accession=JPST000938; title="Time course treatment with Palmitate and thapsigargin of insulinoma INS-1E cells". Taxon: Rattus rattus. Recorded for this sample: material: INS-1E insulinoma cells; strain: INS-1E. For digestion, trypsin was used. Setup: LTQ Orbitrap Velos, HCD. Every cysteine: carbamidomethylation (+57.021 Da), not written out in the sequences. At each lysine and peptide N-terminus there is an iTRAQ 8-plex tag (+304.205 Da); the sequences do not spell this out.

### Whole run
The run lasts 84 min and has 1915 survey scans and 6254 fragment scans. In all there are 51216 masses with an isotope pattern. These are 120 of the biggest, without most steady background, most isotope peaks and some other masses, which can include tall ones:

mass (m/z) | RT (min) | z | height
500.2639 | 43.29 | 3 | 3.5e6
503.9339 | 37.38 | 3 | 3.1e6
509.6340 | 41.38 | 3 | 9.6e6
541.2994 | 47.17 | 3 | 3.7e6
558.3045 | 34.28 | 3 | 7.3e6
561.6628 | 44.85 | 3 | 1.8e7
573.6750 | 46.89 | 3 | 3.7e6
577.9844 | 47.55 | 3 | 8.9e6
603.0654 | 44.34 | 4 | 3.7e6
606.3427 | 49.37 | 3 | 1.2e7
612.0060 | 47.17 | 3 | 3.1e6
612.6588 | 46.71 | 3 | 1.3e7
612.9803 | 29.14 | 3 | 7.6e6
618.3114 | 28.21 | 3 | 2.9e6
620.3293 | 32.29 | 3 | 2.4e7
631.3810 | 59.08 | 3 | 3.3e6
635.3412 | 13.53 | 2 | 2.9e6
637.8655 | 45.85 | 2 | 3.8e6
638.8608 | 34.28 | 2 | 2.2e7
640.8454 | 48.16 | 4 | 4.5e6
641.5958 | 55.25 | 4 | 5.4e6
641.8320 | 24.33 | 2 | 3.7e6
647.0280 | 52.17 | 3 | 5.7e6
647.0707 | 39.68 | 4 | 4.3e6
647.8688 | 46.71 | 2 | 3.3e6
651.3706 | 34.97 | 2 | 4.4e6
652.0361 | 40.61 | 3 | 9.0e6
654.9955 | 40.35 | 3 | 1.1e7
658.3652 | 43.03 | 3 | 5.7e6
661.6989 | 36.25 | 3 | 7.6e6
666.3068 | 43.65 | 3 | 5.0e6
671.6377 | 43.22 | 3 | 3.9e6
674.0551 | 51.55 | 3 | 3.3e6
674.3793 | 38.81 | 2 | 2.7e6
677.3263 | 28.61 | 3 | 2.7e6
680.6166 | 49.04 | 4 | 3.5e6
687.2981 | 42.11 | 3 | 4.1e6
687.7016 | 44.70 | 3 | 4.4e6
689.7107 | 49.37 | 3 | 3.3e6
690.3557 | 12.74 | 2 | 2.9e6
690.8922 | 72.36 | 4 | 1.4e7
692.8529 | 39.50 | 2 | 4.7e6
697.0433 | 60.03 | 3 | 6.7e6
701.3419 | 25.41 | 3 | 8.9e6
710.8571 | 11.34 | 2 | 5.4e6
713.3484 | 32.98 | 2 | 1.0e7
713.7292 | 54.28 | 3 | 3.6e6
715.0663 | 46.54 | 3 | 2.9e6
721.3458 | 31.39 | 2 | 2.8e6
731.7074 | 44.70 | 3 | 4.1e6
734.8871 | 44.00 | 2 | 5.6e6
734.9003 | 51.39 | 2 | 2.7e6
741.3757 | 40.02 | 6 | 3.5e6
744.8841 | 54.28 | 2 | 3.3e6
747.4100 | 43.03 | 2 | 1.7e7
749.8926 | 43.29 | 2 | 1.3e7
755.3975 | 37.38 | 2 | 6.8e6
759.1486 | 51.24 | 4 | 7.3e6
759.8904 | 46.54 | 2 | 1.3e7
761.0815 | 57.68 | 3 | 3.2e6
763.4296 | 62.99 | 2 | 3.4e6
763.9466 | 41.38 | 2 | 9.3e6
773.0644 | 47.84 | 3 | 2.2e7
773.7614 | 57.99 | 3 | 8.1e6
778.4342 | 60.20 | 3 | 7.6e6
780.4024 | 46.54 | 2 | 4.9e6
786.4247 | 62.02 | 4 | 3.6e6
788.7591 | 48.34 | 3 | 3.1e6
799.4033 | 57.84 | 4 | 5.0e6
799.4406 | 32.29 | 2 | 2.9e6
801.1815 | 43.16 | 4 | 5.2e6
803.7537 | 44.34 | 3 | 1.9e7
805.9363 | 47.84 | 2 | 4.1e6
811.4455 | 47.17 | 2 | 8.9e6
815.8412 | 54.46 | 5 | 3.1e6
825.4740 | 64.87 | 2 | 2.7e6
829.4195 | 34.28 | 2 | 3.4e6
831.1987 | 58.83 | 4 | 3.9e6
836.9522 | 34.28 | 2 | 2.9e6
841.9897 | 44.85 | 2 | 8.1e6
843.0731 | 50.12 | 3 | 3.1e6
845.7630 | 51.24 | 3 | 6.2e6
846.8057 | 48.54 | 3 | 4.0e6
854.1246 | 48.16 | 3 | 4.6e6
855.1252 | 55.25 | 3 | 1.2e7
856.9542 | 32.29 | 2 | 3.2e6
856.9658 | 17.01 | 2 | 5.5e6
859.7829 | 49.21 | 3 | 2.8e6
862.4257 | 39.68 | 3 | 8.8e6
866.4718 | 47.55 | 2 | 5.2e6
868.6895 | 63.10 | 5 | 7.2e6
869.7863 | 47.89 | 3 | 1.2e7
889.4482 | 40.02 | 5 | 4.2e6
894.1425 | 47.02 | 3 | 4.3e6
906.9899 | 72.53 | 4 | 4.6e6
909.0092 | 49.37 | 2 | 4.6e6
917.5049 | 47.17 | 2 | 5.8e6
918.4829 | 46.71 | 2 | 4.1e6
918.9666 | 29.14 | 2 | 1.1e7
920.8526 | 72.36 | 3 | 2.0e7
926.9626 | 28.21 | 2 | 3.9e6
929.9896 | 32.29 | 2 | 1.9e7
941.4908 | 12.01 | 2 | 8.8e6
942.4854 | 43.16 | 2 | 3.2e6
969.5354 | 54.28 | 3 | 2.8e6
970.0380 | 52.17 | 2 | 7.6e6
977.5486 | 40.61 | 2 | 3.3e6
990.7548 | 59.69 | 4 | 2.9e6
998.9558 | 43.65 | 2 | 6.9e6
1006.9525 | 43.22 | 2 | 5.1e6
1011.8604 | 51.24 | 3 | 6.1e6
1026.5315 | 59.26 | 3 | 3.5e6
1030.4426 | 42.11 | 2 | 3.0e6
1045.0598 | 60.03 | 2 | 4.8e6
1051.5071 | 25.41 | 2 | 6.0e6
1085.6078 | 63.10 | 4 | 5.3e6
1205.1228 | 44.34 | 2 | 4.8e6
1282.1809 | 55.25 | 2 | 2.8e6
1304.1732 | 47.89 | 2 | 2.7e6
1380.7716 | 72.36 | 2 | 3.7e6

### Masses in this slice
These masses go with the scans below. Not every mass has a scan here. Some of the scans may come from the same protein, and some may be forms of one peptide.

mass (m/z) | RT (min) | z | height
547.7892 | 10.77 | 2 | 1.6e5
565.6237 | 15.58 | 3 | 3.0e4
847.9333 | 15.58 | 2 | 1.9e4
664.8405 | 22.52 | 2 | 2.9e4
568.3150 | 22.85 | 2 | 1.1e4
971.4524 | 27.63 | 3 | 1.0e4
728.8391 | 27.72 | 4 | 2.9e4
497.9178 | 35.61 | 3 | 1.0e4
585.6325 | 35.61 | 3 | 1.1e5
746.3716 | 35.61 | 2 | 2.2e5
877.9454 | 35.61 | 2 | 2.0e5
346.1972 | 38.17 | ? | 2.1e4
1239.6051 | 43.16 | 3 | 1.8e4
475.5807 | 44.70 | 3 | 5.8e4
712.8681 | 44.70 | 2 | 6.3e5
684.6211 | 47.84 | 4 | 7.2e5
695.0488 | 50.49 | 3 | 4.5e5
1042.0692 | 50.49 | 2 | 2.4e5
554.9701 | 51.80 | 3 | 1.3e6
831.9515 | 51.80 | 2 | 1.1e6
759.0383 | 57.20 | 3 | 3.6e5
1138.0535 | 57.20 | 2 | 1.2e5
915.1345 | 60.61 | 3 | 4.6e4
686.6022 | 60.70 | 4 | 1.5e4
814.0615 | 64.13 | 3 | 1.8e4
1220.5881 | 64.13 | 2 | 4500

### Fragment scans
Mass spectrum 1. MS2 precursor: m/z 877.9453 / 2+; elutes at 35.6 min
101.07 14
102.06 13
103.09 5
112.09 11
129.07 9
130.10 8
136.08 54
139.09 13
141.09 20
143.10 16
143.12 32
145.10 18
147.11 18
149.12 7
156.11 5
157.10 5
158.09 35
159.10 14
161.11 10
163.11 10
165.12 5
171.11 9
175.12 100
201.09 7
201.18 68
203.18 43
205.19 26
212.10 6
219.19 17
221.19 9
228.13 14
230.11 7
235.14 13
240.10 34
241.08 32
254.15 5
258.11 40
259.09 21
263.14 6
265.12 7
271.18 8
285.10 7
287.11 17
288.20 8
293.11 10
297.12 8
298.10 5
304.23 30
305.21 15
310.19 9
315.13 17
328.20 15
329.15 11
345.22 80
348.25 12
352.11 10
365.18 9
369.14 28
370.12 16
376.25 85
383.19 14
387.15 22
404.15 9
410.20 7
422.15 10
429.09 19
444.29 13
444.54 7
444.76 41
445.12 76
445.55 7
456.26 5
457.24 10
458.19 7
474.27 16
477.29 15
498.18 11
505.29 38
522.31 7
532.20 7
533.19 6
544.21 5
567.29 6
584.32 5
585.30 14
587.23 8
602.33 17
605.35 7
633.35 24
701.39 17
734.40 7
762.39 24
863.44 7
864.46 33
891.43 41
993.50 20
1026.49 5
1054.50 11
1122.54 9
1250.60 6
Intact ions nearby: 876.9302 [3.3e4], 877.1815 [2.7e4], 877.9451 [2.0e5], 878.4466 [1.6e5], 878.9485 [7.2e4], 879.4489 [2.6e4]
Proposed peptide: AEQEEYVQEGIR
Confidence: firm, 99%
Fragment matches:
| m/z | ion |
|---|---|
| 101.07 | imm. Q |
| 102.06 | imm. E |
| 112.09 | imm. R-NH3 |
| 136.08 | imm. Y |
| 158.09 | y1-NH3 |
| 175.12 | y1 |
| 271.18 | y2-NH3 |
| 288.20 | y2 |
| 297.12 | int(QEG-H2O) |
| 305.21 | whole tag |
| 315.13 | int(QEG) |
| 328.20 | y3-NH3 |
| 345.22 | y3 |
| 348.25 | a1 |
| 369.14 | int(EQE-H2O) |
| 376.25 | b1 |
| 387.15 | int(EQE) |
| 404.15 | int(EEY-H2O) |
| 422.15 | int(EEY) |
| 456.26 | y4-H2O |
| 457.24 | y4-NH3 |
| 474.27 | y4 |
| 477.29 | a2 |
| 505.29 | b2 |
| 584.32 | y5-H2O |
| 585.30 | y5-NH3 |
| 602.33 | y5 |
| 605.35 | a3 |
| 633.35 | b3 |
| 701.39 | y6 |
| 734.40 | a4 |
| 762.39 | b4 |
| 863.44 | a5 |
| 864.46 | y7 |
| 891.43 | b5 |
| 993.50 | y8 |
| 1026.49 | a6 |
| 1054.50 | b6 |
| 1122.54 | y9 |
| 1250.60 | y10 |

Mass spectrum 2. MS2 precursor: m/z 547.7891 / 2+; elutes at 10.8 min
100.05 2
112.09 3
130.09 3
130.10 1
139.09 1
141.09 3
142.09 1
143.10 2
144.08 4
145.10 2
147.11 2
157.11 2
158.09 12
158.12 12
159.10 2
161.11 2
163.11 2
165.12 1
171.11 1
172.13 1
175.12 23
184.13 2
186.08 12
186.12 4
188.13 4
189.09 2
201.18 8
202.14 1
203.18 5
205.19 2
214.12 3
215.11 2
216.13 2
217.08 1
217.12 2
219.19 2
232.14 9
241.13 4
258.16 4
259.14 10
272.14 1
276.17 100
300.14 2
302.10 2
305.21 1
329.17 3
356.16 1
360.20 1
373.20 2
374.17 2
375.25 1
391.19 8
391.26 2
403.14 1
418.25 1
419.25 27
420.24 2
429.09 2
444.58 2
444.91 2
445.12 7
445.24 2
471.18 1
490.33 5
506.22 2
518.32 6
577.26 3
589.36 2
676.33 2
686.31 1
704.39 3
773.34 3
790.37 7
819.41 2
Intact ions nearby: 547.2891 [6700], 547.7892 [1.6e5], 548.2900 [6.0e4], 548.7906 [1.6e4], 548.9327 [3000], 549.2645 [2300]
Proposed peptide: NVADDTR
Confidence: firm, 99%
Fragment matches:
| m/z | ion |
|---|---|
| 112.09 | imm. R-NH3 |
| 157.11 | y1-H2O |
| 158.09 | y1-NH3 |
| 171.11 | int(VA) |
| 175.12 | y1 |
| 189.09 | int(DT-CO) |
| 217.08 | int(DT) |
| 258.16 | y2-H2O |
| 259.14 | y2-NH3 |
| 276.17 | y2 |
| 302.10 | int(ADD) |
| 305.21 | whole tag |
| 374.17 | y3-NH3 |
| 391.19 | y3 |
| 391.26 | a1 |
| 403.14 | int(ADDT) |
| 419.25 | b1 |
| 490.33 | a2 |
| 506.22 | y4 |
| 518.32 | b2 |
| 577.26 | y5 |
| 589.36 | b3 |
| 676.33 | y6 |
| 704.39 | b4 |
| 819.41 | b5 |

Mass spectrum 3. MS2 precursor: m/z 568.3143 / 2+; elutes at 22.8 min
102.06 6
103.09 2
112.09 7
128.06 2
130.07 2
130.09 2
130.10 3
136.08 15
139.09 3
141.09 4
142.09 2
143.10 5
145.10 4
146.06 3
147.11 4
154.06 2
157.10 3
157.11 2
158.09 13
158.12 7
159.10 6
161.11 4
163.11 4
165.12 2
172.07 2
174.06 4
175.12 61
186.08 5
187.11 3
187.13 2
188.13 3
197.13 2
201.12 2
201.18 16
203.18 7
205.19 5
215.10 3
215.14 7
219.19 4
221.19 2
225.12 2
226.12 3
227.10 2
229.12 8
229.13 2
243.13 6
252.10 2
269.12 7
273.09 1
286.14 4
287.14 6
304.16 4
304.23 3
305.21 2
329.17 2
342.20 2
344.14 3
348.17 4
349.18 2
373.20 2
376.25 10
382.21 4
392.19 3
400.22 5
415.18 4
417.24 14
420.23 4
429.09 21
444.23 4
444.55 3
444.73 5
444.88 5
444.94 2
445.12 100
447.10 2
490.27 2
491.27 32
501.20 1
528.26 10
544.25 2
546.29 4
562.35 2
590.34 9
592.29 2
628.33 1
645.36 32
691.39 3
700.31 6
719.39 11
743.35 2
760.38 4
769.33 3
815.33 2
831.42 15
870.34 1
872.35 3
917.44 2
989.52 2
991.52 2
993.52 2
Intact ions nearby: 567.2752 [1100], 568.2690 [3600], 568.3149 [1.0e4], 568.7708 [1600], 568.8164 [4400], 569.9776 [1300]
Proposed peptide: ADVELER
Confidence: firm, 99%
Fragment matches:
| m/z | ion |
|---|---|
| 102.06 | imm. E |
| 112.09 | imm. R-NH3 |
| 157.11 | y1-H2O |
| 158.09 | y1-NH3 |
| 175.12 | y1 |
| 287.14 | y2-NH3 |
| 304.16 | y2 |
| 305.21 | whole tag |
| 342.20 | int(VEL) |
| 344.14 | int(DVE) |
| 376.25 | b1 |
| 400.22 | y3-NH3 |
| 417.24 | y3 |
| 491.27 | b2 |
| 546.29 | y4 |
| 562.35 | a3 |
| 590.34 | b3 |
| 628.33 | y5-NH3 |
| 645.36 | y5 |
| 691.39 | a4 |
| 719.39 | b4 |
| 743.35 | y6-NH3 |
| 760.38 | y6 |

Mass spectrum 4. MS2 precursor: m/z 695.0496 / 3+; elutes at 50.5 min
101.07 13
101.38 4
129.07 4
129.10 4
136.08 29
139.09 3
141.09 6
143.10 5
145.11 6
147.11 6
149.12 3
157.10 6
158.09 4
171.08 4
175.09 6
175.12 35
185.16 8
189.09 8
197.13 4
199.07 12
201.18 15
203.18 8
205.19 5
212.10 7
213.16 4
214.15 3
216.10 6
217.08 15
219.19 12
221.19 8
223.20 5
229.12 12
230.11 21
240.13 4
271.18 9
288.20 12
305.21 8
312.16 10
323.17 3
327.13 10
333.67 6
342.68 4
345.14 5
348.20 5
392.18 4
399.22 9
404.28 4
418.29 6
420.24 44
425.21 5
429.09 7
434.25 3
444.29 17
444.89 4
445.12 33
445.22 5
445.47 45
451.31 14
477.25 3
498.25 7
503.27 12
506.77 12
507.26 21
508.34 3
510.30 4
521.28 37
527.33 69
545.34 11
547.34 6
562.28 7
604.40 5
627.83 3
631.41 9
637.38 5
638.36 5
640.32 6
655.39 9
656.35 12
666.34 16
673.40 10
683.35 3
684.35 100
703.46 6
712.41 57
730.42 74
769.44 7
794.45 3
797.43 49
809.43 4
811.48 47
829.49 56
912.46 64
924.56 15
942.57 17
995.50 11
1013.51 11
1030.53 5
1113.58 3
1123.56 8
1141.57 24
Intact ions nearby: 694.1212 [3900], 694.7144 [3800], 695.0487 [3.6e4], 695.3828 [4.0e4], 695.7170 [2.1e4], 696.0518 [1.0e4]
Proposed peptide: DTYLDTQIVGQTGVIR
Confidence: firm, 99%
Fragment matches:
| m/z | ion |
|---|---|
| 101.07 | imm. Q |
| 129.10 | int(VG-CO) |
| 136.08 | imm. Y |
| 157.10 | int(VG) |
| 158.09 | y1-NH3 |
| 175.12 | y1 |
| 185.16 | int(IV-CO) |
| 189.09 | int(DT-CO) |
| 199.07 | int(DT-H2O) |
| 212.10 | int(TQ-H2O) |
| 213.16 | int(IV) |
| 217.08 | int(DT) |
| 229.12 | int(LD) |
| 230.11 | int(TQ) |
| 271.18 | y2-NH3 |
| 288.20 | y2 |
| 305.21 | whole tag |
| 327.13 | int(DTQ-H2O) |
| 345.14 | int(DTQ) |
| 392.18 | int(YLD) |
| 420.24 | b1 |
| 444.29 | y4 |
| 503.27 | b2-H2O |
| 521.28 | b2 |
| 527.33 | y5-H2O |
| 545.34 | y5 |
| 655.39 | y6-H2O |
| 656.35 | a3 |
| 666.34 | b3-H2O |
| 673.40 | y6 |
| 684.35 | b3 |
| 712.41 | y7-H2O |
| 730.42 | y7 |
| 769.44 | a4 |
| 797.43 | b4 |
| 811.48 | y8-H2O |
| 829.49 | y8 |
| 912.46 | b5 |
| 924.56 | y9-H2O |
| 942.57 | y9 |
| 995.50 | b6-H2O |
| 1013.51 | b6 |
| 1113.58 | a7 |
| 1123.56 | b7-H2O |
| 1141.57 | b7 |

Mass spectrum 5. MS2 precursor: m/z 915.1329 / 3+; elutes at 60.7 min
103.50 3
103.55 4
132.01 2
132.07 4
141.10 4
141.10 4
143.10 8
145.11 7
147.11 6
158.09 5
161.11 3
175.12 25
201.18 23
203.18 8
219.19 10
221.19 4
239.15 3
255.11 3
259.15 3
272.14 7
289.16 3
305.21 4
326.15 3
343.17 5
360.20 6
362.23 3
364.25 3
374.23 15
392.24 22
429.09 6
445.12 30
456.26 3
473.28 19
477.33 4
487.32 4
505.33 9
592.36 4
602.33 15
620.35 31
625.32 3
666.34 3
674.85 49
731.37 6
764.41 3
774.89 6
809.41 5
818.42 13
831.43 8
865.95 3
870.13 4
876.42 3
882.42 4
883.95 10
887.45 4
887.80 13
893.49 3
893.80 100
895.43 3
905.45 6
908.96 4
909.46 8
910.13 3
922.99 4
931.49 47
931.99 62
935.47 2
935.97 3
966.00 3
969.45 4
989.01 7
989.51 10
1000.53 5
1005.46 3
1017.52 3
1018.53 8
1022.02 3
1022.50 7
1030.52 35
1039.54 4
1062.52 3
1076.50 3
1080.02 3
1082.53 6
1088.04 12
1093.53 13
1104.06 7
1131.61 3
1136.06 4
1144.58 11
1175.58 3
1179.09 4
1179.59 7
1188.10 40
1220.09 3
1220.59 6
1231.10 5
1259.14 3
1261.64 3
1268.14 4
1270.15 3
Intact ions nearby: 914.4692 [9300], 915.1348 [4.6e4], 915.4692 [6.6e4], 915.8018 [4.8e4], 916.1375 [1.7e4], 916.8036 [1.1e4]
Proposed peptide: SLDM(+15.99)DSIIAEVRAQYEEIANR
Confidence: firm, 99%
Fragment matches:
| m/z | ion |
|---|---|
| 158.09 | y1-NH3 |
| 175.12 | y1 |
| 272.14 | y2-NH3 |
| 289.16 | y2 |
| 305.21 | whole tag |
| 343.17 | y3-NH3 |
| 360.20 | y3 |
| 364.25 | a1 |
| 392.24 | b1 |
| 456.26 | y4-NH3 |
| 473.28 | y4 |
| 477.33 | a2 |
| 487.32 | b2-H2O |
| 505.33 | b2 |
| 592.36 | a3 |
| 602.33 | y5 |
| 620.35 | b3 |
| 625.32 | y10++ |
| 666.34 | y11-NH3++ |
| 674.85 | y11++ |
| 731.37 | y6 |
| 774.89 | y13++ |
| 818.42 | b5-CH4SO |
| 831.43 | y14++ |
| 876.42 | y7-H2O |
| 882.42 | b5 |
| 893.80 | precursor-CH4SO+++ |
| 905.45 | b6-CH4SO |
| 909.46 | precursor-NH3+++ |
| 922.99 | y16-NH3++ |
| 931.49 | y16++ |
| 931.99 | y16++ isotope |
| 969.45 | b6 |
| 989.01 | y17++ |
| 989.51 | y17++ isotope |
| 1005.46 | y8-NH3 |
| 1018.53 | b7-CH4SO |
| 1022.50 | y8 |
| 1030.52 | y18-CH4SO++ |
| 1062.52 | y18++ |
| 1076.50 | y9-NH3 |
| 1082.53 | b7 |
| 1093.53 | y9 |
| 1131.61 | b8-CH4SO |
| 1136.06 | b17++ |

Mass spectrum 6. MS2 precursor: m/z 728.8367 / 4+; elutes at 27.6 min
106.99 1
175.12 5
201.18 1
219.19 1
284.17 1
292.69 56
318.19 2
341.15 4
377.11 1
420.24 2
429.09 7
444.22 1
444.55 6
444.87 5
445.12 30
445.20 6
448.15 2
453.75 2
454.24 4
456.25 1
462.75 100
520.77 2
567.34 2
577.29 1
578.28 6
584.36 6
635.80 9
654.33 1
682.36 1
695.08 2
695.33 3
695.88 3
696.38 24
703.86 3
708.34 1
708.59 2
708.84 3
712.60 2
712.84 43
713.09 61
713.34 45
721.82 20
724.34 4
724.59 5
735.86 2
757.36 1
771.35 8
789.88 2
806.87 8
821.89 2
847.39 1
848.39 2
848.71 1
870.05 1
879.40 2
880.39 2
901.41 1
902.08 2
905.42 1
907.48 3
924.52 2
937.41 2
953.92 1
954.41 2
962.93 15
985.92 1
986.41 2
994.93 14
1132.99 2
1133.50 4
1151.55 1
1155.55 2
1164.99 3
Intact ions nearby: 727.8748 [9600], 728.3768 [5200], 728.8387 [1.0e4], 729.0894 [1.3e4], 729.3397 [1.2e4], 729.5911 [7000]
Proposed peptide: SSRFEEDDGDVAM(+15.99)NDPQDGPRVR
Confidence: firm, 99%
Fragment matches:
| m/z | ion |
|---|---|
| 175.12 | y1 |
| 284.17 | y5-NH3++ |
| 292.69 | y5++ |
| 318.19 | b3++ |
| 341.15 | int(DPQ) |
| 377.11 | int(M(+15.99)ND) |
| 448.15 | int(AM(+15.99)ND) |
| 453.75 | y8-H2O++ |
| 454.24 | y8-NH3++ |
| 456.25 | b5++ |
| 462.75 | y8++ |
| 520.77 | b6++ |
| 567.34 | y5-NH3 |
| 577.29 | y10++ |
| 578.28 | b7++ |
| 584.36 | y5 |
| 635.80 | b8++ |
| 682.36 | y6-NH3 |
| 703.86 | y13-CH4SO++ |
| 712.84 | precursor-CH4SO++++ |
| 713.09 | precursor-CH4SO++++ isotope |
| 713.34 | precursor-CH4SO++++ 2nd isotope |
| 721.82 | b10++ |
| 724.34 | precursor-H2O++++ |
| 724.59 | precursor-NH3++++ |
| 735.86 | y13++ |
| 771.35 | b11++ |
| 789.88 | y15-CH4SO++ |
| 806.87 | b12++ |
| 821.89 | y15++ |
| 847.39 | y16-CH4SO++ |
| 879.40 | y16++ |
| 880.39 | b13++ |
| 907.48 | y8-NH3 |
| 937.41 | b14++ |
| 985.92 | b15-H2O++ |
| 986.41 | b15-NH3++ |
| 994.93 | b15++ |
| 1155.55 | b7 |
| 1164.99 | b18++ |

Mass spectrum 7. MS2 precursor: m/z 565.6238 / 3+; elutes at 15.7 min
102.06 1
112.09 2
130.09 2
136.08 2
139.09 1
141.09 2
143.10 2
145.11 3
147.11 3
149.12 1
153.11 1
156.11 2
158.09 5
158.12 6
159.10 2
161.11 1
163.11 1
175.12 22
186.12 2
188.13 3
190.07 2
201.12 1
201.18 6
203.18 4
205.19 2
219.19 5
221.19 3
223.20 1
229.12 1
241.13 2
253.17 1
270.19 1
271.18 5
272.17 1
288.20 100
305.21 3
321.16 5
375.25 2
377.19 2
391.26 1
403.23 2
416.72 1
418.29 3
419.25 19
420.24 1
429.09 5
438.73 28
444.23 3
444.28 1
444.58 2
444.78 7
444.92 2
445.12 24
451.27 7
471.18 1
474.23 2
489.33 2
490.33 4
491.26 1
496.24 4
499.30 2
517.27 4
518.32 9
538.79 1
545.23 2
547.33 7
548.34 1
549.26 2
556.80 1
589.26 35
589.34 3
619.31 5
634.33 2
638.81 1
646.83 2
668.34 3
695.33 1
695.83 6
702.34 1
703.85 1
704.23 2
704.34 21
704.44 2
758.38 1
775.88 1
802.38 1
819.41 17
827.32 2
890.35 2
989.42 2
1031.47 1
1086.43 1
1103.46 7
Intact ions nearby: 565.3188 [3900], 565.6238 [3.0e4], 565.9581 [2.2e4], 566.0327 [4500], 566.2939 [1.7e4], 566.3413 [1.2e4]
Compared with scan 2, this peptide measures about 600.29 Da heavier. The peaks in common include that scan's b1, b2, b5 and y1.
Proposed peptide: NVADDTRSEDLR
Confidence: firm, 99%
Fragment matches:
| m/z | ion |
|---|---|
| 102.06 | imm. E |
| 112.09 | imm. R-NH3 |
| 158.09 | y1-NH3 |
| 175.12 | y1 |
| 201.12 | int(DL-CO) |
| 229.12 | int(DL) |
| 270.19 | y2-H2O |
| 271.18 | y2-NH3 |
| 288.20 | y2 |
| 305.21 | whole tag |
| 391.26 | a1 |
| 403.23 | y3 |
| 419.25 | b1 |
| 438.73 | y7++ |
| 474.23 | int(TRSE) |
| 490.33 | a2 |
| 496.24 | y8++ |
| 518.32 | b2 |
| 538.79 | b7++ |
| 619.31 | y5 |
| 638.81 | y11++ |
| 646.83 | b9++ |
| 695.33 | b10-H2O++ |
| 695.83 | b10-NH3++ |
| 704.34 | b10++ |
| 758.38 | y6-NH3 |
| 802.38 | b5-NH3 |
| 819.41 | b5 |

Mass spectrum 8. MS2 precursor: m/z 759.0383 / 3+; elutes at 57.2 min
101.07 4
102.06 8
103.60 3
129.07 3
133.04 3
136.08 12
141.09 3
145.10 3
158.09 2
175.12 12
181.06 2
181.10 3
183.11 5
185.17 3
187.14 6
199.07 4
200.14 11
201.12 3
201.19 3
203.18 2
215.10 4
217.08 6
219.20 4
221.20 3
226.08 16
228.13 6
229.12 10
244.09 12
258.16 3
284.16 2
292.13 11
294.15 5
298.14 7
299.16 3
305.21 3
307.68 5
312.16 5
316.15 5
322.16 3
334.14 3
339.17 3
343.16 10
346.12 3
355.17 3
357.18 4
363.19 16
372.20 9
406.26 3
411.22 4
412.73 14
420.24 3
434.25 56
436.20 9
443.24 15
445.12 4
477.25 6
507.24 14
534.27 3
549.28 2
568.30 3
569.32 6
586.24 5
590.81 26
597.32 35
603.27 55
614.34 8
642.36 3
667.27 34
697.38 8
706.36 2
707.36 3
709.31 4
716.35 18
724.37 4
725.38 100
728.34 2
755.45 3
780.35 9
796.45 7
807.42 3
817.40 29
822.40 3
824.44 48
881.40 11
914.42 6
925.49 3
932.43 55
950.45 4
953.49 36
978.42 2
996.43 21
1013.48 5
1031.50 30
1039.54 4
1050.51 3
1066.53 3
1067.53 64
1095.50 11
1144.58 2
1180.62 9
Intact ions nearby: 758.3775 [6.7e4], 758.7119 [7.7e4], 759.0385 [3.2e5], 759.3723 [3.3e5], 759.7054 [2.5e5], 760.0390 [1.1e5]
Proposed peptide: EYQVENIVDTLCANM(+15.99)R
Confidence: firm, 99%
Fragment matches:
| m/z | ion |
|---|---|
| 101.07 | imm. Q |
| 102.06 | imm. E |
| 133.04 | imm. C(cam) |
| 136.08 | imm. Y |
| 158.09 | y1-NH3 |
| 175.12 | y1 |
| 199.07 | int(DT-H2O) |
| 200.14 | int(QV-CO) |
| 201.12 | int(VE-CO) |
| 215.10 | int(VD) |
| 217.08 | int(DT) |
| 226.08 | int(EN-H2O) |
| 228.13 | int(QV) |
| 229.12 | int(VE) |
| 244.09 | int(EN) |
| 258.16 | y2-CH4SO |
| 292.13 | int(YQ) |
| 298.14 | int(VDT-H2O) |
| 305.21 | whole tag |
| 316.15 | int(VDT) |
| 322.16 | y2 |
| 334.14 | y5++ |
| 339.17 | int(QVE-H2O) |
| 343.16 | int(VEN) |
| 346.12 | int(CAN) |
| 357.18 | int(QVE) |
| 372.20 | y3-CH4SO |
| 406.26 | a1 |
| 434.25 | b1 |
| 436.20 | y3 |
| 443.24 | y4-CH4SO |
| 507.24 | y4 |
| 569.32 | a2 |
| 597.32 | b2 |
| 603.27 | y5-CH4SO |
| 667.27 | y5 |
| 697.38 | a3 |
| 707.36 | b3-H2O |
| 716.35 | y6-CH4SO |
| 725.38 | b3 |
| 780.35 | y6 |
| 796.45 | a4 |
| 807.42 | b4-NH3 |
| 817.40 | y7-CH4SO |
| 824.44 | b4 |
| 881.40 | y7 |
| 925.49 | a5 |
| 932.43 | y8-CH4SO |
| 953.49 | b5 |
| 978.42 | y8-H2O |
| 996.43 | y8 |
| 1031.50 | y9-CH4SO |
| 1039.54 | a6 |
| 1050.51 | b6-NH3 |
| 1067.53 | b6 |
| 1095.50 | y9 |
| 1144.58 | y10-CH4SO |
| 1180.62 | b7 |

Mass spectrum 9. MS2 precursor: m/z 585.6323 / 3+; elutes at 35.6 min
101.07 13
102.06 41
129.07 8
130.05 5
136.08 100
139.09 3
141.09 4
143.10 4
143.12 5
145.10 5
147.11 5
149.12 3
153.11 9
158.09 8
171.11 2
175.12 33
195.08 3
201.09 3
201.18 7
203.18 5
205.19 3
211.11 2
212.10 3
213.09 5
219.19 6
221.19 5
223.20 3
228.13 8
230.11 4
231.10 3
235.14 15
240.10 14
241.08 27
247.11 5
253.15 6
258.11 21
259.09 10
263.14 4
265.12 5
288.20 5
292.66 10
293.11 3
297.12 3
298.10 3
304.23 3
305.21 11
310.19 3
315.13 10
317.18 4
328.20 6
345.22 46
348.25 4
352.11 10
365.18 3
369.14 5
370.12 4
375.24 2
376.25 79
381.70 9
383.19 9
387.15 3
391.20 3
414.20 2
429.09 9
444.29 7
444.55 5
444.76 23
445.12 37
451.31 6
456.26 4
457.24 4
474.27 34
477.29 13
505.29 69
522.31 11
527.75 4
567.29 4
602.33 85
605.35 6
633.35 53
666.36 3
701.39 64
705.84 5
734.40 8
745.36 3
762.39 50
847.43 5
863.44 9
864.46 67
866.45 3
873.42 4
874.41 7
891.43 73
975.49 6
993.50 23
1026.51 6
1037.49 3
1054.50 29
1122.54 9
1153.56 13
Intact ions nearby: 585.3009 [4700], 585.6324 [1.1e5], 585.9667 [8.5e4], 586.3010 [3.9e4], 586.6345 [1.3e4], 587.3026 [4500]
The same neutral mass as scan 1, at another charge and at about the same time. Recurring here: that scan's y2, y3, y4, y5, y6, y7, y8 and y9.
Proposed peptide: AEQEEYVQEGIR
Confidence: firm, 99%
Fragment matches:
| m/z | ion |
|---|---|
| 101.07 | imm. Q |
| 102.06 | imm. E |
| 136.08 | imm. Y |
| 143.12 | int(GI-CO) |
| 158.09 | y1-NH3 |
| 171.11 | int(GI) |
| 175.12 | y1 |
| 228.13 | int(VQ) |
| 230.11 | int(EQ-CO) |
| 231.10 | int(EE-CO) |
| 235.14 | int(YV-CO) |
| 240.10 | int(EQ-H2O) |
| 241.08 | int(EE-H2O) |
| 258.11 | int(EQ) |
| 259.09 | int(EE) |
| 263.14 | int(YV) |
| 265.12 | int(EY-CO) |
| 288.20 | y2 |
| 292.66 | y5-H2O++ |
| 293.11 | int(EY) |
| 297.12 | int(QEG-H2O) |
| 305.21 | whole tag |
| 315.13 | int(QEG) |
| 328.20 | y3-NH3 |
| 345.22 | y3 |
| 348.25 | a1 |
| 369.14 | int(EQE-H2O) |
| 376.25 | b1 |
| 387.15 | int(EQE) |
| 391.20 | int(YVQ) |
| 414.20 | int(VQEG) |
| 456.26 | y4-H2O |
| 457.24 | y4-NH3 |
| 474.27 | y4 |
| 477.29 | a2 |
| 505.29 | b2 |
| 602.33 | y5 |
| 605.35 | a3 |
| 633.35 | b3 |
| 701.39 | y6 |
| 734.40 | a4 |
| 745.36 | b4-NH3 |
| 762.39 | b4 |
| 847.43 | y7-NH3 |
| 863.44 | a5 |
| 864.46 | y7 |
| 873.42 | b5-H2O |
| 874.41 | b5-NH3 |
| 891.43 | b5 |
| 975.49 | y8-H2O |
| 993.50 | y8 |
| 1026.51 | a6 |
| 1054.50 | b6 |
| 1122.54 | y9 |
| 1153.56 | b7 |

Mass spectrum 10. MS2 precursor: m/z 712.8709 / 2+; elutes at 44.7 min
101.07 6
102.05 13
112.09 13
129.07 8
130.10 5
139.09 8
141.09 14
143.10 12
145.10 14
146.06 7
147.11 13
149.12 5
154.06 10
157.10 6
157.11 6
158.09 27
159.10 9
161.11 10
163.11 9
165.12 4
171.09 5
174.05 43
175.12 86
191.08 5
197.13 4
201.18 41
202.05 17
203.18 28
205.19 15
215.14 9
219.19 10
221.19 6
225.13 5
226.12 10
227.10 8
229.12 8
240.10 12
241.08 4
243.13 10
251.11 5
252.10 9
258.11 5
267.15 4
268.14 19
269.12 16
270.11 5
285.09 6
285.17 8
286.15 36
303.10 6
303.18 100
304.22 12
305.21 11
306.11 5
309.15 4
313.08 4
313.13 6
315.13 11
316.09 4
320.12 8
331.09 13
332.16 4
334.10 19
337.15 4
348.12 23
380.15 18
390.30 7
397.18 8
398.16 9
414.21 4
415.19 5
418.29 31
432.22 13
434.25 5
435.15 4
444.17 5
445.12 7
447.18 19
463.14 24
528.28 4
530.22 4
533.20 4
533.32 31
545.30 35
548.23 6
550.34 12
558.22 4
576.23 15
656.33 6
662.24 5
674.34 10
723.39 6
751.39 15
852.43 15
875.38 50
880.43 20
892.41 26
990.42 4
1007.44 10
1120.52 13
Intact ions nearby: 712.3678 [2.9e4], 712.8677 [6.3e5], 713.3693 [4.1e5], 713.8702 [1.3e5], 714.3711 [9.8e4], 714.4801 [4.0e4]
Proposed peptide: LDW(+31.99)ELEQR
Confidence: good, 90%
Fragment matches:
| m/z | ion |
|---|---|
| 101.07 | imm. Q |
| 102.05 | imm. E |
| 112.09 | imm. R-NH3 |
| 157.11 | y1-H2O |
| 158.09 | y1-NH3 |
| 175.12 | y1 |
| 285.17 | y2-H2O |
| 286.15 | y2-NH3 |
| 303.18 | y2 |
| 305.21 | whole tag |
| 390.30 | a1 |
| 414.21 | y3-H2O |
| 415.19 | y3-NH3 |
| 418.29 | b1 |
| 432.22 | y3 |
| 463.14 | int(DW(+31.99)E) |
| 528.28 | y4-NH3 |
| 533.32 | b2 |
| 545.30 | y4 |
| 576.23 | int(DW(+31.99)EL) |
| 656.33 | y5-H2O |
| 674.34 | y5 |
| 723.39 | a3 |
| 751.39 | b3 |
| 852.43 | a4 |
| 875.38 | y6-NH3 |
| 880.43 | b4 |
| 892.41 | y6 |
| 990.42 | y7-NH3 |
| 1007.44 | y7 |

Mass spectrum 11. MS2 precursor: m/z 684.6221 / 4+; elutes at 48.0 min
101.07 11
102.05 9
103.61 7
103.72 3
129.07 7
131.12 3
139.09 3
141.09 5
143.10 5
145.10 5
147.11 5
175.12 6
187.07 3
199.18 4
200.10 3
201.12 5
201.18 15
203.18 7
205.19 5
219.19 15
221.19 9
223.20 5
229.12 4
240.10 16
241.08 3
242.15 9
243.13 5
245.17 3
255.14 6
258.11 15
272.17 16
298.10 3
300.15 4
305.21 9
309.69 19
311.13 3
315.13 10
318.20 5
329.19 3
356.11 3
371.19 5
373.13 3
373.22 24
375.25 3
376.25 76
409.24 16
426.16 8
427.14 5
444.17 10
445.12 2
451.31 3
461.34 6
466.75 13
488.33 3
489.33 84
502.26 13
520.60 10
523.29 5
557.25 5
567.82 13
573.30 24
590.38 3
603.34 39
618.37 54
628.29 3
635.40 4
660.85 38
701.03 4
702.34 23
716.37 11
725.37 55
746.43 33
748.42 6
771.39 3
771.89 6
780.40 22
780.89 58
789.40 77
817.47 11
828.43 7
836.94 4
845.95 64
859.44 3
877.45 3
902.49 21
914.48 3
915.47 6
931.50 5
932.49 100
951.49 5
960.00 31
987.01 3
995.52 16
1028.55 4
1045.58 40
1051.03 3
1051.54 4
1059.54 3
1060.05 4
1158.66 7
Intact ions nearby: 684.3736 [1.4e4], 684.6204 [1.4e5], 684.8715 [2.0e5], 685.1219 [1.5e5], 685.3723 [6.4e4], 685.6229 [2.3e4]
Proposed peptide: AIEQADLLQEDAKEAETPR
Confidence: firm, 99%
Fragment matches:
| m/z | ion |
|---|---|
| 101.07 | imm. Q |
| 102.05 | imm. E |
| 175.12 | y1 |
| 187.07 | int(AD) |
| 200.10 | int(QA) |
| 201.12 | int(DL-CO) |
| 229.12 | int(DL) |
| 240.10 | int(EQ-H2O) |
| 242.15 | int(LQ) |
| 243.13 | int(IE) |
| 255.14 | y2-NH3 |
| 258.11 | int(EQ) |
| 272.17 | y2 |
| 300.15 | int(ADL) |
| 305.21 | whole tag |
| 315.13 | int(QAD) |
| 371.19 | int(IEQ) |
| 373.13 | int(QED) |
| 373.22 | y3 |
| 376.25 | b1 |
| 444.17 | int(EQAD) |
| 461.34 | a2 |
| 489.33 | b2 |
| 502.26 | y4 |
| 567.82 | y7++ |
| 573.30 | y5 |
| 590.38 | a3 |
| 603.34 | y8++ |
| 618.37 | b3 |
| 660.85 | y9++ |
| 702.34 | y6 |
| 716.37 | y10-H2O++ |
| 725.37 | y10++ |
| 746.43 | b4 |
| 748.42 | int(EDAK) |
| 780.40 | y11-H2O++ |
| 780.89 | y11-NH3++ |
| 789.40 | y11++ |
| 817.47 | b5 |
| 836.94 | y12-H2O++ |
| 845.95 | y12++ |
| 902.49 | y13++ |
| 914.48 | b6-H2O |
| 915.47 | b6-NH3 |
| 932.49 | b6 |
| 951.49 | y14-NH3++ |
| 960.00 | y14++ |
| 987.01 | y15-NH3++ |
| 995.52 | y15++ |
| 1028.55 | b7-NH3 |
| 1045.58 | b7 |
| 1051.03 | y16-NH3++ |
| 1051.54 | y16-NH3++ isotope |
| 1059.54 | y16++ |
| 1060.05 | y16++ isotope |
| 1158.66 | b8 |

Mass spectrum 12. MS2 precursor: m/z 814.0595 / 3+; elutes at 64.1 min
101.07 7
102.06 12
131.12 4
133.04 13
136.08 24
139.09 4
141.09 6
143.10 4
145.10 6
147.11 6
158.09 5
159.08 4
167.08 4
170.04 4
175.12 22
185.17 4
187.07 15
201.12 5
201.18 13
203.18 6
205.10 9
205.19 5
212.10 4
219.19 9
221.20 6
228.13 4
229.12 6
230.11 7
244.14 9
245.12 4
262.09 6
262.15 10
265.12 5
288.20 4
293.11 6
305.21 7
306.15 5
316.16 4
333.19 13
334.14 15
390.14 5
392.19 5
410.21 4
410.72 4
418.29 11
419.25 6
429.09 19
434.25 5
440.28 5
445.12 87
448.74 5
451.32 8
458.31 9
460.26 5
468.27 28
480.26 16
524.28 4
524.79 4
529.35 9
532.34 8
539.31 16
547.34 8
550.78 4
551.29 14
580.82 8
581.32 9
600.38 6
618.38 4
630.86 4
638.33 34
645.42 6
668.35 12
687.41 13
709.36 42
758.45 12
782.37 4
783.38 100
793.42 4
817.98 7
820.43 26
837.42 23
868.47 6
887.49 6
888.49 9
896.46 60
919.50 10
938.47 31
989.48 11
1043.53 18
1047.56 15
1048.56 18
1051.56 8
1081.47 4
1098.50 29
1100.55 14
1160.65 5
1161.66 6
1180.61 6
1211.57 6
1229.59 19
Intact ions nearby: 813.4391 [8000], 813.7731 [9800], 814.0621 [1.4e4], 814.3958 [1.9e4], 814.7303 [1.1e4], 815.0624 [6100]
Proposed peptide: YAEDIFGEICTQASAFASR
Confidence: firm, 99%
Fragment matches:
| m/z | ion |
|---|---|
| 101.07 | imm. Q |
| 102.06 | imm. E |
| 133.04 | imm. C(cam) |
| 136.08 | imm. Y |
| 158.09 | y1-NH3 |
| 159.08 | int(AS) |
| 175.12 | y1 |
| 187.07 | int(GE) |
| 201.12 | int(DI-CO) |
| 205.10 | int(FG) |
| 212.10 | int(TQ-H2O) |
| 229.12 | int(DI) |
| 230.11 | int(TQ) |
| 244.14 | y2-H2O |
| 245.12 | y2-NH3 |
| 262.09 | int(CT) |
| 262.15 | y2 |
| 305.21 | whole tag |
| 306.15 | int(SAF) |
| 316.16 | y3-NH3 |
| 333.19 | y3 |
| 334.14 | int(FGE) |
| 390.14 | int(CTQ) |
| 410.21 | y8-H2O++ |
| 440.28 | a1 |
| 468.27 | b1 |
| 480.26 | y4 |
| 539.31 | b2 |
| 551.29 | y5 |
| 638.33 | y6 |
| 668.35 | b3 |
| 709.36 | y7 |
| 783.38 | b4 |
| 837.42 | y8 |
| 868.47 | a5 |
| 896.46 | b5 |
| 938.47 | y9 |
| 1043.53 | b6 |
| 1081.47 | y10-NH3 |
| 1098.50 | y10 |
| 1100.55 | b7 |
| 1211.57 | y11 |
| 1229.59 | b8 |
Likely also present: LEGSEVQLVEYEASAAGLIR (3+, m/z 813.44): y2 288.20, y4 458.31, y5 529.35, b2 547.34, y6 600.38, y7 687.41, y8 758.45, b5 820.43, y9 887.49, b6 919.50, b7 1047.56, b8 1160.65

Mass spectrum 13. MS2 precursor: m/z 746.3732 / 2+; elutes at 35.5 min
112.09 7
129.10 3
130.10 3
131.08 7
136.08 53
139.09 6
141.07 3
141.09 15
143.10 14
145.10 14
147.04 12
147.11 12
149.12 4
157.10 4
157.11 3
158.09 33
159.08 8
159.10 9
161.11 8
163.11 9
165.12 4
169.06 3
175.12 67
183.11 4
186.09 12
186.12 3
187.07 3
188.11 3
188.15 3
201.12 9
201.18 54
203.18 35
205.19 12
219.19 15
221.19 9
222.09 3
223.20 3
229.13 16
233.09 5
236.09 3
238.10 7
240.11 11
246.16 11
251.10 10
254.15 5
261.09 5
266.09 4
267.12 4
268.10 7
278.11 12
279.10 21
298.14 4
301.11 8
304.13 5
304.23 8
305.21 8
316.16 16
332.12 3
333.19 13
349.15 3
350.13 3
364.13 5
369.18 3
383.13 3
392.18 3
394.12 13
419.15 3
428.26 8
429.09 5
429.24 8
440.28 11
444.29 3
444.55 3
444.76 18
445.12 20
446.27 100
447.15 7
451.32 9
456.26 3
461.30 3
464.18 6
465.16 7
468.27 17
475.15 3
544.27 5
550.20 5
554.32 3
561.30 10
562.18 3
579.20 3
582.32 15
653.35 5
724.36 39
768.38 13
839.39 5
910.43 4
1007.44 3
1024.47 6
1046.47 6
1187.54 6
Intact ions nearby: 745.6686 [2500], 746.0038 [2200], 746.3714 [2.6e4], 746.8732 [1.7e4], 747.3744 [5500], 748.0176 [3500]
Proposed peptide: YNADYDLSAR
Confidence: firm, 99%
Fragment matches:
| m/z | ion |
|---|---|
| 112.09 | imm. R-NH3 |
| 131.08 | int(SA-CO) |
| 136.08 | imm. Y |
| 141.07 | int(SA-H2O) |
| 157.11 | y1-H2O |
| 158.09 | y1-NH3 |
| 159.08 | int(SA) |
| 175.12 | y1 |
| 183.11 | int(LS-H2O) |
| 186.09 | int(NA) |
| 187.07 | int(AD) |
| 201.12 | int(LS) |
| 229.13 | y2-NH3 |
| 246.16 | y2 |
| 251.10 | int(DY-CO) |
| 279.10 | int(DY) |
| 301.11 | int(NAD) |
| 305.21 | whole tag |
| 316.16 | y3-NH3 |
| 333.19 | y3 |
| 350.13 | int(ADY) |
| 392.18 | int(YDL) |
| 394.12 | int(DYD) |
| 428.26 | y4-H2O |
| 429.24 | y4-NH3 |
| 440.28 | a1 |
| 446.27 | y4 |
| 464.18 | int(NADY) |
| 465.16 | int(ADYD) |
| 468.27 | b1 |
| 544.27 | y5-NH3 |
| 554.32 | a2 |
| 561.30 | y5 |
| 582.32 | b2 |
| 653.35 | b3 |
| 724.36 | y6 |
| 768.38 | b4 |
| 839.39 | y7 |
| 910.43 | y8 |
| 1007.44 | y9-NH3 |
| 1024.47 | y9 |
| 1046.47 | b6 |

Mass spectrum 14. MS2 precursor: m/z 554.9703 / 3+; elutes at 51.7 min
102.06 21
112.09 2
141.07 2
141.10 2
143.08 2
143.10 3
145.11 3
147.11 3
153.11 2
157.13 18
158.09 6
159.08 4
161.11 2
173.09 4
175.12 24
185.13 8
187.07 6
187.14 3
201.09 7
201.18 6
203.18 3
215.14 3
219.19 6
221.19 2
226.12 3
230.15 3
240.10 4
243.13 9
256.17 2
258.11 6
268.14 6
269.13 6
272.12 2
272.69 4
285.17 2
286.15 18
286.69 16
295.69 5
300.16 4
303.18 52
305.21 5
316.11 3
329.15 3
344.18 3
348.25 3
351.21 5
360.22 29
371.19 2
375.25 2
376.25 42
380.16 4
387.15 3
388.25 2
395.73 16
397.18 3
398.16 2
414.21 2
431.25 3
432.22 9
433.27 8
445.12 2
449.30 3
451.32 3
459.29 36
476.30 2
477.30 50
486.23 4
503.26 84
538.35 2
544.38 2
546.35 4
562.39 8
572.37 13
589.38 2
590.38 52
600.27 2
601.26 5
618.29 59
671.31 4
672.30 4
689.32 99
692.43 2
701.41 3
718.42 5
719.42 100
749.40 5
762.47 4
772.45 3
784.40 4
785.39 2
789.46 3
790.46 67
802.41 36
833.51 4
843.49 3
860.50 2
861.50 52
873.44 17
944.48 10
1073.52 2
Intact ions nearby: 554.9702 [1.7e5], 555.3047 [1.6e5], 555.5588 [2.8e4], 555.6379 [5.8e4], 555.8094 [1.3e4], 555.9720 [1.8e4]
Proposed peptide: ATLEAAIADAEQR
Confidence: firm, 99%
Fragment matches:
| m/z | ion |
|---|---|
| 102.06 | imm. E |
| 112.09 | imm. R-NH3 |
| 143.08 | int(AA) |
| 157.13 | int(AI-CO) |
| 158.09 | y1-NH3 |
| 159.08 | int(AD-CO) |
| 173.09 | int(EA-CO) |
| 175.12 | y1 |
| 185.13 | int(AI) |
| 187.07 | int(AD) |
| 187.14 | int(TL-CO) |
| 201.09 | int(EA) |
| 215.14 | int(TL) |
| 240.10 | int(EQ-H2O) |
| 243.13 | int(LE) |
| 256.17 | int(AAI) |
| 258.11 | int(EQ) |
| 272.12 | int(EAA) |
| 285.17 | y2-H2O |
| 286.15 | y2-NH3 |
| 300.16 | int(IAD) |
| 303.18 | y2 |
| 305.21 | whole tag |
| 316.11 | int(DAE) |
| 329.15 | int(AEQ) |
| 344.18 | int(TLE) |
| 348.25 | a1 |
| 371.19 | int(AIAD) |
| 376.25 | b1 |
| 387.15 | int(ADAE) |
| 414.21 | y3-H2O |
| 432.22 | y3 |
| 449.30 | a2 |
| 459.29 | b2-H2O |
| 477.30 | b2 |
| 486.23 | y4-NH3 |
| 503.26 | y4 |
| 562.39 | a3 |
| 572.37 | b3-H2O |
| 590.38 | b3 |
| 600.27 | y5-H2O |
| 601.26 | y5-NH3 |
| 618.29 | y5 |
| 671.31 | y6-H2O |
| 672.30 | y6-NH3 |
| 689.32 | y6 |
| 701.41 | b4-H2O |
| 719.42 | b4 |
| 762.47 | a5 |
| 772.45 | b5-H2O |
| 784.40 | y7-H2O |
| 785.39 | y7-H2O isotope |
| 790.46 | b5 |
| 802.41 | y7 |
| 833.51 | a6 |
| 843.49 | b6-H2O |
| 861.50 | b6 |
| 873.44 | y8 |
| 944.48 | y9 |
| 1073.52 | y10 |

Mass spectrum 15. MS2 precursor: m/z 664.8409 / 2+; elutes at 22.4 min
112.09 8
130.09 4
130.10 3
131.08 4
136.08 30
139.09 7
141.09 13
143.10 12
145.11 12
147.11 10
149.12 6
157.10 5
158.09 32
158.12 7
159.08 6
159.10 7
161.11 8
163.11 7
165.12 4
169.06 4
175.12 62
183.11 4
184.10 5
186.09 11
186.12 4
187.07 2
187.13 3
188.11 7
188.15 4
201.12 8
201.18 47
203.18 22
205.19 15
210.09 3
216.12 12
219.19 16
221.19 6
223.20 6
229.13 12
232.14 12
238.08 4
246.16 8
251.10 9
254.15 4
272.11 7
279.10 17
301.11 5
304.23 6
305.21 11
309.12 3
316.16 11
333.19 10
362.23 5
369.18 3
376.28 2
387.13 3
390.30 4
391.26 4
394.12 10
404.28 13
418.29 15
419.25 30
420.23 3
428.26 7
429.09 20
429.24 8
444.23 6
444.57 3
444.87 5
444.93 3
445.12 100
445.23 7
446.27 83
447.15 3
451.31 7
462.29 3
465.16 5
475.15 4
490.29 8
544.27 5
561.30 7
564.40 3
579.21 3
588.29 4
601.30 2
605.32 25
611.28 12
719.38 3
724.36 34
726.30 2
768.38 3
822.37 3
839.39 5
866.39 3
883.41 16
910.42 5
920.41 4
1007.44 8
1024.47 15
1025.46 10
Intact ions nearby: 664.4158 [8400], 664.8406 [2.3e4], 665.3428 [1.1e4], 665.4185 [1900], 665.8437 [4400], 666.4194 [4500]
Against scan 13, this peptide measures about 163.06 Da lighter. The peaks in common include scan 13's y1, y2, y3, y4, y5, y6, y7 and y8. Shifted by that mass: scan 13's b2 to 419.25 (b1 here), b3 to 490.29 (b2 here), b4 to 605.32 (b3 here), b6 to 883.41 (b5 here).
Proposed peptide: NADYDLSAR
Confidence: firm, 99%
Fragment matches:
| m/z | ion |
|---|---|
| 112.09 | imm. R-NH3 |
| 136.08 | imm. Y |
| 158.09 | y1-NH3 |
| 175.12 | y1 |
| 229.13 | y2-NH3 |
| 246.16 | y2 |
| 305.21 | whole tag |
| 316.16 | y3-NH3 |
| 333.19 | y3 |
| 391.26 | a1 |
| 394.12 | int(DYD) |
| 419.25 | b1 |
| 428.26 | y4-H2O |
| 429.24 | y4-NH3 |
| 446.27 | y4 |
| 462.29 | a2 |
| 465.16 | int(ADYD) |
| 490.29 | b2 |
| 544.27 | y5-NH3 |
| 561.30 | y5 |
| 588.29 | b3-NH3 |
| 605.32 | b3 |
| 724.36 | y6 |
| 768.38 | b4 |
| 822.37 | y7-NH3 |
| 839.39 | y7 |
| 866.39 | b5-NH3 |
| 883.41 | b5 |
| 910.42 | y8 |

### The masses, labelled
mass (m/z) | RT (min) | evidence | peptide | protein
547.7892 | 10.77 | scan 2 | NVADDTR | Srsf10
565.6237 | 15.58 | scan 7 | NVADDTRSEDLR | Srsf10
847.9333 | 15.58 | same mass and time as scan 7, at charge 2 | NVADDTRSEDLR | Srsf10
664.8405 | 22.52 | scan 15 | NADYDLSAR | Mtx1
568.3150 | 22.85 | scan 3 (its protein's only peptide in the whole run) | ADVELER | Rictor (rests on one peptide)
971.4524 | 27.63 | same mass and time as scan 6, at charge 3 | SSRFEEDDGDVAM(+15.99)NDPQDGPRVR | Nxf1
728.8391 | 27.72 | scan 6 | SSRFEEDDGDVAM(+15.99)NDPQDGPRVR | Nxf1
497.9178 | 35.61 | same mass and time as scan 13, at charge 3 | YNADYDLSAR | Mtx1
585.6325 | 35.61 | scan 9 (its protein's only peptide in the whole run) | AEQEEYVQEGIR | Myo1e (rests on one peptide)
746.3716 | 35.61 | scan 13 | YNADYDLSAR | Mtx1
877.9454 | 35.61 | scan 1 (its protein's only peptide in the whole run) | AEQEEYVQEGIR | Myo1e (rests on one peptide)
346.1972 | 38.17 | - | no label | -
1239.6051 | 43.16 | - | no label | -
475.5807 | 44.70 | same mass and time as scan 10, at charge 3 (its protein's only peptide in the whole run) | LDW(+31.99)ELEQR | Thoc5 (rests on one peptide)
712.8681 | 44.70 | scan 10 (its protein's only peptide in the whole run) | LDW(+31.99)ELEQR | Thoc5 (rests on one peptide)
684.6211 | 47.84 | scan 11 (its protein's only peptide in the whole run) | AIEQADLLQEDAKEAETPR | Ap1s2 (rests on one peptide)
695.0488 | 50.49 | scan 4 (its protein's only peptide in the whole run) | DTYLDTQIVGQTGVIR | Supt5h (rests on one peptide)
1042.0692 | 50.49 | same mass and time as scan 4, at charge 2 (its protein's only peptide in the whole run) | DTYLDTQIVGQTGVIR | Supt5h (rests on one peptide)
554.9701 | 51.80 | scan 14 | ATLEAAIADAEQR | Krt8 (or a close relative)
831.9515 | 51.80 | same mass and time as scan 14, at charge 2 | ATLEAAIADAEQR | Krt8 (or a close relative)
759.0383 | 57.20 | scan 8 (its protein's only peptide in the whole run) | EYQVENIVDTLCANM(+15.99)R | Cand2 (rests on one peptide)
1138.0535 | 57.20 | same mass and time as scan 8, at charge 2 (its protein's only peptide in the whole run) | EYQVENIVDTLCANM(+15.99)R | Cand2 (rests on one peptide)
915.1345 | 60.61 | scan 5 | SLDM(+15.99)DSIIAEVRAQYEEIANR | Krt8 (or a close relative)
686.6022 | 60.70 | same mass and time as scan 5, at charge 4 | SLDM(+15.99)DSIIAEVRAQYEEIANR | Krt8 (or a close relative)
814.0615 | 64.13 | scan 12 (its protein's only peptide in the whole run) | YAEDIFGEICTQASAFASR | Wasf2 (rests on one peptide)
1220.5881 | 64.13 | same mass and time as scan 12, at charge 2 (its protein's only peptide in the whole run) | YAEDIFGEICTQASAFASR | Wasf2 (rests on one peptide)

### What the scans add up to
- Scans 2 and 7: 2 peptides of Serine and arginine rich splicing factor 10 (Srsf10, A0A8I6A795, Rattus norvegicus). These scans cover residues 16-27 of its 262 residues.
- Scans 5 and 14: 2 peptides of Keratin, type II cytoskeletal 8 (Krt8, Q10758, Rattus norvegicus). These scans cover residues 253-273 and 329-341 of its 483 residues.
- Scans 13 and 15: 2 peptides of Metaxin-1 (Mtx1, A0A0G2JU49, Rattus norvegicus). These scans cover residues 233-242 of its 472 residues.